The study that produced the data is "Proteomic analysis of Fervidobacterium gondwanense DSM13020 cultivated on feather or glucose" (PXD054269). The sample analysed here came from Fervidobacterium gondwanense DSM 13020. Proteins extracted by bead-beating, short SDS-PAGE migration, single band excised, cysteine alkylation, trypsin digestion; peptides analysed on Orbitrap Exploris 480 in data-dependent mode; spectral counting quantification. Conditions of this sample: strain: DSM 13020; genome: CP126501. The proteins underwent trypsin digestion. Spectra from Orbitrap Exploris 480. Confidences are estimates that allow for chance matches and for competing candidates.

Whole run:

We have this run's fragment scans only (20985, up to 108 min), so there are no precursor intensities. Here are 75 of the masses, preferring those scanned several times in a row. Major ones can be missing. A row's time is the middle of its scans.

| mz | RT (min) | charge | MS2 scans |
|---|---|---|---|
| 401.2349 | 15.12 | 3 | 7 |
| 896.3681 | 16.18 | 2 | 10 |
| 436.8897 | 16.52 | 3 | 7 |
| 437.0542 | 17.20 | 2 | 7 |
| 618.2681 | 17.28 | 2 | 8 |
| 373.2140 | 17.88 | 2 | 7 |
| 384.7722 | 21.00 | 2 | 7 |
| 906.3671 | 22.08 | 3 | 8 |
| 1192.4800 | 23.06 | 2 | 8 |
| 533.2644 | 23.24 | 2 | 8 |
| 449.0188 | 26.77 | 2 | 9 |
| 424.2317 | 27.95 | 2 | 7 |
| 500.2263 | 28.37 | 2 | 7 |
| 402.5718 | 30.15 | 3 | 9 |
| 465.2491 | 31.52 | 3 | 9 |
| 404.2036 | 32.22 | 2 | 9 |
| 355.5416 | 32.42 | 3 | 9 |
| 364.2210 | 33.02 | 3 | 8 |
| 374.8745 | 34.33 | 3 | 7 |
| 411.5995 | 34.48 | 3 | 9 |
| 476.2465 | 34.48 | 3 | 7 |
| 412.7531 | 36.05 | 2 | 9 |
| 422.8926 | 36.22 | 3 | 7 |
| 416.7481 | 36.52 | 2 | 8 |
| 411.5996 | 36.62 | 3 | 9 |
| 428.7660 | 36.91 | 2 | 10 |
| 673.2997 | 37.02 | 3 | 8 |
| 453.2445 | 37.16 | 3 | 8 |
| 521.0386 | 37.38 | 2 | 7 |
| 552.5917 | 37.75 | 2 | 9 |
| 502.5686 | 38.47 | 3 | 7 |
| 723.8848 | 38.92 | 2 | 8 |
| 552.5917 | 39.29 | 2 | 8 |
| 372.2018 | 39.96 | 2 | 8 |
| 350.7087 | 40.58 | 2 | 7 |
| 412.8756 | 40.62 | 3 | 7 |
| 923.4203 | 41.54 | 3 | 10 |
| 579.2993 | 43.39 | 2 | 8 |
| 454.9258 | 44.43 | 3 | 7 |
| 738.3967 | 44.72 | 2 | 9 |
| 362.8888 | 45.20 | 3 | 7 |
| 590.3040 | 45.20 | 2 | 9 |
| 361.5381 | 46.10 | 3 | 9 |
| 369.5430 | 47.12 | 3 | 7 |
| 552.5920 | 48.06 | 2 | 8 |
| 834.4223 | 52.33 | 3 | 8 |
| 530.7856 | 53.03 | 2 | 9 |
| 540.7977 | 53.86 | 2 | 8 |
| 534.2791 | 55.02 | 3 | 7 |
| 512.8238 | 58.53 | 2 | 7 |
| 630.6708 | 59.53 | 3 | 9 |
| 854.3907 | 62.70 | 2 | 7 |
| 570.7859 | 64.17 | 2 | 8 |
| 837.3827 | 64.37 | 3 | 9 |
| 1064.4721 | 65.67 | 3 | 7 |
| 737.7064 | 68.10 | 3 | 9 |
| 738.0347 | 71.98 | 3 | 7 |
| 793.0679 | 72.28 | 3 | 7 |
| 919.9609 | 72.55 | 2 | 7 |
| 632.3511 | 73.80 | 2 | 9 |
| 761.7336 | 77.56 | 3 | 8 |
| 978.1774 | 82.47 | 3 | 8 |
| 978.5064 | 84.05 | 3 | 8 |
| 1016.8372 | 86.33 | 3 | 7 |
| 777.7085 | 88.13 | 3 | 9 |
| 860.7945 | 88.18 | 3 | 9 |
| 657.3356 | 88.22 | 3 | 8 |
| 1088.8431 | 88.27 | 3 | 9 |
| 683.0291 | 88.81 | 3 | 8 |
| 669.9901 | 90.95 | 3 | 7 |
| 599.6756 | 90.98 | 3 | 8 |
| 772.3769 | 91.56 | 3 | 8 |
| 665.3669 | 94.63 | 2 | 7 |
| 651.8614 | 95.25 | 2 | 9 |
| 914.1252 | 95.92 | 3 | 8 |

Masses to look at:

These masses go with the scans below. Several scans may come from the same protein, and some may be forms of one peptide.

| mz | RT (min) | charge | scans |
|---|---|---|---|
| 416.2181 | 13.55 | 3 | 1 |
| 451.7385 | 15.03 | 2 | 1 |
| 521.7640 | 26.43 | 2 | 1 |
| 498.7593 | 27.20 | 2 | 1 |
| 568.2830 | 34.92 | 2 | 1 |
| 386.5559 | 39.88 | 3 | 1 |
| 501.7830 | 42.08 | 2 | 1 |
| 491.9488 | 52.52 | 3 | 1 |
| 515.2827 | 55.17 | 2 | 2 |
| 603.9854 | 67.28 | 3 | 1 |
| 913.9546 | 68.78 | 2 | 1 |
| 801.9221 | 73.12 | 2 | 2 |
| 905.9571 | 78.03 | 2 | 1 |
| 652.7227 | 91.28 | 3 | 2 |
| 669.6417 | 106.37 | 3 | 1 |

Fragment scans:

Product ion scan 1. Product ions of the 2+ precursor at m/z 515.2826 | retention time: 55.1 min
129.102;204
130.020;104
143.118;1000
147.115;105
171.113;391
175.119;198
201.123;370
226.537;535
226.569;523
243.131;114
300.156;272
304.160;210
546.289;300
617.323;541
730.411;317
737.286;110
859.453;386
Top hit: GIELALEER
Est. probability: 0.99
Explained peaks: 143.118: a2, 171.113: b2, 175.119: y1, 300.156: b3, 304.160: y2, 546.289: y4, 617.323: y5, 730.411: y6, 859.453: y7

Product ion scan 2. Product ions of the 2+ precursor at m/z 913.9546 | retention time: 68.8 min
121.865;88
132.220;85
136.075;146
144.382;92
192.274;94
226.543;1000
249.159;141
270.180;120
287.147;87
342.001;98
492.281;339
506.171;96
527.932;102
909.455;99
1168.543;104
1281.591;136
Top hit: VGIYINEEGNM(ox)VPFTK
Est. probability: 0.90
Explained peaks: 136.075: Imm-Y, 270.180: b3, 492.281: y4, 909.455: y8, 1281.591: y11

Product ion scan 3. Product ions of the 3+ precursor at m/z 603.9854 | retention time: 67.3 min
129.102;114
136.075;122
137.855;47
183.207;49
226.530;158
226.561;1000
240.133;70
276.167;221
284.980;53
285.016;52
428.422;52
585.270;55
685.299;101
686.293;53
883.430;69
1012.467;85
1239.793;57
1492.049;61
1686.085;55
Top hit: GTVLGEKIEVVYMDTR
Est. probability: 0.90
Explained peaks: 136.075: Imm-Y, 240.133: b3-H2O, 276.167: y2, 685.299: y5, 883.430: y7, 1012.467: y8

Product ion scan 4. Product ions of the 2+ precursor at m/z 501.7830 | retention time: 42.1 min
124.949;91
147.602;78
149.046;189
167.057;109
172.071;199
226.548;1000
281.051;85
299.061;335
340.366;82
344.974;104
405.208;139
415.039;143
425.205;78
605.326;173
Top hit: GNLLSISNGK
Est. probability: 0.90
Explained peaks: 172.071: b2, 405.208: y4, 605.326: y6

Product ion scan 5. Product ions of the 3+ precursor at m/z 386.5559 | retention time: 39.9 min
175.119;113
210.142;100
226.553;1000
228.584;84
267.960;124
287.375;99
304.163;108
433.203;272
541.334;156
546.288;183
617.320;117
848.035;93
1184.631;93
Relative to scan 1, this peptide measures about 128.10 Da heavier. Shared peaks include scan 1's y1, y2, y4 and y5.
Top hit: KGIELALEER
Est. probability: 0.99
Explained peaks: 175.119: y1, 304.163: y2, 433.203: y3, 541.334: b5, 546.288: y4, 617.320: y5

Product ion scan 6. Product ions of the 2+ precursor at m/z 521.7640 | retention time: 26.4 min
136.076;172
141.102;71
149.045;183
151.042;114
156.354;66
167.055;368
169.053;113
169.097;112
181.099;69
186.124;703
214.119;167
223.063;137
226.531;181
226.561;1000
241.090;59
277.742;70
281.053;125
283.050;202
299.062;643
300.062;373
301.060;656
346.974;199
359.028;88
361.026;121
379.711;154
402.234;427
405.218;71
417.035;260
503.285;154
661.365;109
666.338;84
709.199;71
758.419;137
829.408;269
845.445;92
Top hit: NVYYTPTGK
Est. probability: 0.99
Explained peaks: 136.076: Imm-Y, 186.124: a2, 214.119: b2, 402.234: y4, 503.285: y5, 829.408: y7

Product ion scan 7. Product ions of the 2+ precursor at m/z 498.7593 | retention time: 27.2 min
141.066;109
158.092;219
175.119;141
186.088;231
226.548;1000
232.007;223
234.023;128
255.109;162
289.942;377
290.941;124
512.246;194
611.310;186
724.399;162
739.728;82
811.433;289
Top hit: NASIVSSYR
Est. probability: 0.99
Explained peaks: 158.092: a2, 175.119: y1, 186.088: b2, 255.109: b3-H2O, 512.246: y4, 611.310: y5, 724.399: y6, 811.433: y7

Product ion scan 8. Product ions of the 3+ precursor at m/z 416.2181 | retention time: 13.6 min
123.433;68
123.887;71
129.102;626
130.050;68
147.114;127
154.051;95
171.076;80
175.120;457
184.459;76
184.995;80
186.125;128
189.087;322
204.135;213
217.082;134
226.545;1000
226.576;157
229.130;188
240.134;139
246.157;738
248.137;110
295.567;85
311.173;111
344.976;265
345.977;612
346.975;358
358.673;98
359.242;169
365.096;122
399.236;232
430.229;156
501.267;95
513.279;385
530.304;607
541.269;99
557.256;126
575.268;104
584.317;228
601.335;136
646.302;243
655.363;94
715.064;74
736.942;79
Top hit: SEKTEAANGIAR
Est. probability: 0.99
Explained peaks: 175.120: y1, 189.087: a2, 217.082: b2, 229.130: y2-NH3, 246.157: y2, 359.242: y3, 399.236: y4-NH3, 430.229: internal KTEA, 513.279: y5-NH3, 530.304: y5, 557.256: b5-H2O, 575.268: b5, 584.317: y6-NH3, 601.335: y6, 646.302: b6, 655.363: y7-NH3

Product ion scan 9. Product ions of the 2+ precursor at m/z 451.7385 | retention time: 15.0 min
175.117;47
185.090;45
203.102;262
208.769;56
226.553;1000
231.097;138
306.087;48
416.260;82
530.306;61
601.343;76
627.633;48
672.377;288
Against scan 8, this peptide measures about 344.17 Da lighter. Recurring here: that scan's y1, y5 and y6. Shifted by that mass: scan 8's b5 to 231.097 (b2 here).
Top hit: TEAANGIAR
Est. probability: 0.99
Explained peaks: 175.117: y1, 203.102: a2, 231.097: b2, 416.260: y4, 530.306: y5, 601.343: y6, 672.377: y7

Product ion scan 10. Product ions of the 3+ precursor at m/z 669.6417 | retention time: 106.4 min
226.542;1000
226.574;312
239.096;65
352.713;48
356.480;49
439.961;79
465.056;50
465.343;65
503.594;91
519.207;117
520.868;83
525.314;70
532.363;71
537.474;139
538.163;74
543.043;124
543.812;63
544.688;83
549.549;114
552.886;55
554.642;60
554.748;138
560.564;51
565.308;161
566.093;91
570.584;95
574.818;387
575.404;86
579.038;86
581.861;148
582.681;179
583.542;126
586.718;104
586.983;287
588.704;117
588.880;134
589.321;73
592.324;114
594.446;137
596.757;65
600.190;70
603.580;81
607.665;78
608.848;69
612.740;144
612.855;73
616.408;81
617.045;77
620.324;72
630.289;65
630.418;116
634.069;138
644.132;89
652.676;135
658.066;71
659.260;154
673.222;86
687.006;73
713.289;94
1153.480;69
Top hit: no confident match

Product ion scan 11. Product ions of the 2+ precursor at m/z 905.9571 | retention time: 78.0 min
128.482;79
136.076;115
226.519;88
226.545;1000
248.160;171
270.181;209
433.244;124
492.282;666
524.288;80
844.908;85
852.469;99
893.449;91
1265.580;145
Relative to scan 2, this peptide measures about 16.00 Da lighter. Shared peaks include that scan's b3 and y4. Shifted by that mass: scan 2's y8 to 893.449, y11 to 1265.580.
Top hit: VGIYINEEGNMVPFTK
Est. probability: 0.90
Explained peaks: 136.076: Imm-Y, 248.160: y2, 270.181: b3, 433.244: b4, 492.282: y4, 893.449: y8, 1265.580: y11

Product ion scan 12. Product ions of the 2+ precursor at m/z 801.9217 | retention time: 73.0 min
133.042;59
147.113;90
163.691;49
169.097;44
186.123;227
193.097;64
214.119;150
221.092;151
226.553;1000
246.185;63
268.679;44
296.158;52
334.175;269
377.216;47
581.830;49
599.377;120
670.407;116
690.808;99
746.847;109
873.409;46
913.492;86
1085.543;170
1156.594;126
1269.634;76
Top hit: GYILAGDGADAPELIK
Est. probability: 0.99
Explained peaks: 147.113: y1, 193.097: a2, 221.092: b2, 334.175: b3, 599.377: y5, 670.407: y6, 913.492: y9, 1085.543: y11, 1156.594: y12

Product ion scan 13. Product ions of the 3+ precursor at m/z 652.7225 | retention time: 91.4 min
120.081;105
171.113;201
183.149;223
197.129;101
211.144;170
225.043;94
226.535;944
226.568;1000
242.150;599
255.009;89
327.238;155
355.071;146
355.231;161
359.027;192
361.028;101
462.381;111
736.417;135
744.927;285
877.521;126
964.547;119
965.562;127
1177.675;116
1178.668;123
Top hit: IGALLPLTGGVSAFGDLVKK
Est. probability: 0.90
Explained peaks: 120.081: Imm-F, 171.113: b2, 242.150: b3, 327.238: a4, 355.231: b4, 736.417: y15-NH3^2, 744.927: y15^2, 877.521: y8, 964.547: y9, 1177.675: y12, 1178.668: y12 13C

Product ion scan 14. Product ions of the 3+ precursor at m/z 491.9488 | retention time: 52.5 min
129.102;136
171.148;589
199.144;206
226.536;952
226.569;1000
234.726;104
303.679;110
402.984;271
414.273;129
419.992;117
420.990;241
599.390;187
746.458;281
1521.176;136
Top hit: VVLSDDVFGKPAVK
Est. probability: 0.90
Explained peaks: 129.102: y1-H2O, 171.148: a2, 199.144: b2, 414.273: y4, 599.390: y6, 746.458: y7

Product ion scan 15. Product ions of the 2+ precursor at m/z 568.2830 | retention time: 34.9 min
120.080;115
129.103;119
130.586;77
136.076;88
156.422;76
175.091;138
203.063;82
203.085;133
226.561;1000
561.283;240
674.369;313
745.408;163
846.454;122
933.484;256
Top hit: MASTAISPMAR
Est. probability: 0.99
Explained peaks: 175.091: a2, 203.085: b2, 561.283: y5, 674.369: y6, 745.408: y7, 846.454: y8, 933.484: y9

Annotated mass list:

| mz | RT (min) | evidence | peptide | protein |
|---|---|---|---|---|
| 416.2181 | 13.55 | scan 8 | SEKTEAANGIAR | Amino acid/amide ABC transporter substrate-binding protein, HAAT family (A0A1M7T6Y7) |
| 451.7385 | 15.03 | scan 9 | TEAANGIAR | Amino acid/amide ABC transporter substrate-binding protein, HAAT family (A0A1M7T6Y7) |
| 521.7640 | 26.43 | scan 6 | NVYYTPTGK | EDD domain protein, DegV family (A0A1M7S4I0) |
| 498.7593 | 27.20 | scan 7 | NASIVSSYR | PQQ-like domain-containing protein (A0A1M7S847) |
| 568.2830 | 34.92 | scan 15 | MASTAISPMAR | EDD domain protein, DegV family (A0A1M7S4I0) |
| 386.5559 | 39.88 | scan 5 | KGIELALEER | Amino acid/amide ABC transporter substrate-binding protein, HAAT family (A0A1M7T6Y7) |
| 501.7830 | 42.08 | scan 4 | GNLLSISNGK | PQQ-like domain-containing protein (A0A1M7S847) |
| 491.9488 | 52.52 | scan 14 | VVLSDDVFGKPAVK | PQQ-like domain-containing protein (A0A1M7S847) |
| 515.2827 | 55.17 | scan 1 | GIELALEER | Amino acid/amide ABC transporter substrate-binding protein, HAAT family (A0A1M7T6Y7) |
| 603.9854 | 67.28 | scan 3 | GTVLGEKIEVVYMDTR | Amino acid/amide ABC transporter substrate-binding protein, HAAT family (A0A1M7T6Y7) |
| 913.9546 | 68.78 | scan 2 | VGIYINEEGNM(ox)VPFTK | EDD domain protein, DegV family (A0A1M7S4I0) |
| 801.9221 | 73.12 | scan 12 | GYILAGDGADAPELIK | Amino acid/amide ABC transporter substrate-binding protein, HAAT family (A0A1M7T6Y7) |
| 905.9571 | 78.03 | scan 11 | VGIYINEEGNMVPFTK | EDD domain protein, DegV family (A0A1M7S4I0) |
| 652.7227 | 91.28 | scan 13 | IGALLPLTGGVSAFGDLVKK | Amino acid/amide ABC transporter substrate-binding protein, HAAT family (A0A1M7T6Y7) |
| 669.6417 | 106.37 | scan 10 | not assigned | - |

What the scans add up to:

- Scans 1, 3, 5, 8, 9, 12 and 13: 7 peptides of Amino acid/amide ABC transporter substrate-binding protein, HAAT family (SAMN02745226_01630, A0A1M7T6Y7). These scans cover residues 25-81 and 237-252 of its 373 residues.
- Scans 2, 6, 11 and 15: 3 peptides of EDD domain protein, DegV family (SAMN02745226_00466, A0A1M7S4I0). These scans cover residues 123-133, 194-209 and 263-271 of its 289 residues.
- Scans 4, 7 and 14: 3 peptides of PQQ-like domain-containing protein (SAMN02745226_00629, A0A1M7S847). These scans cover residues 341-354, 365-374 and 452-460 of its 635 residues.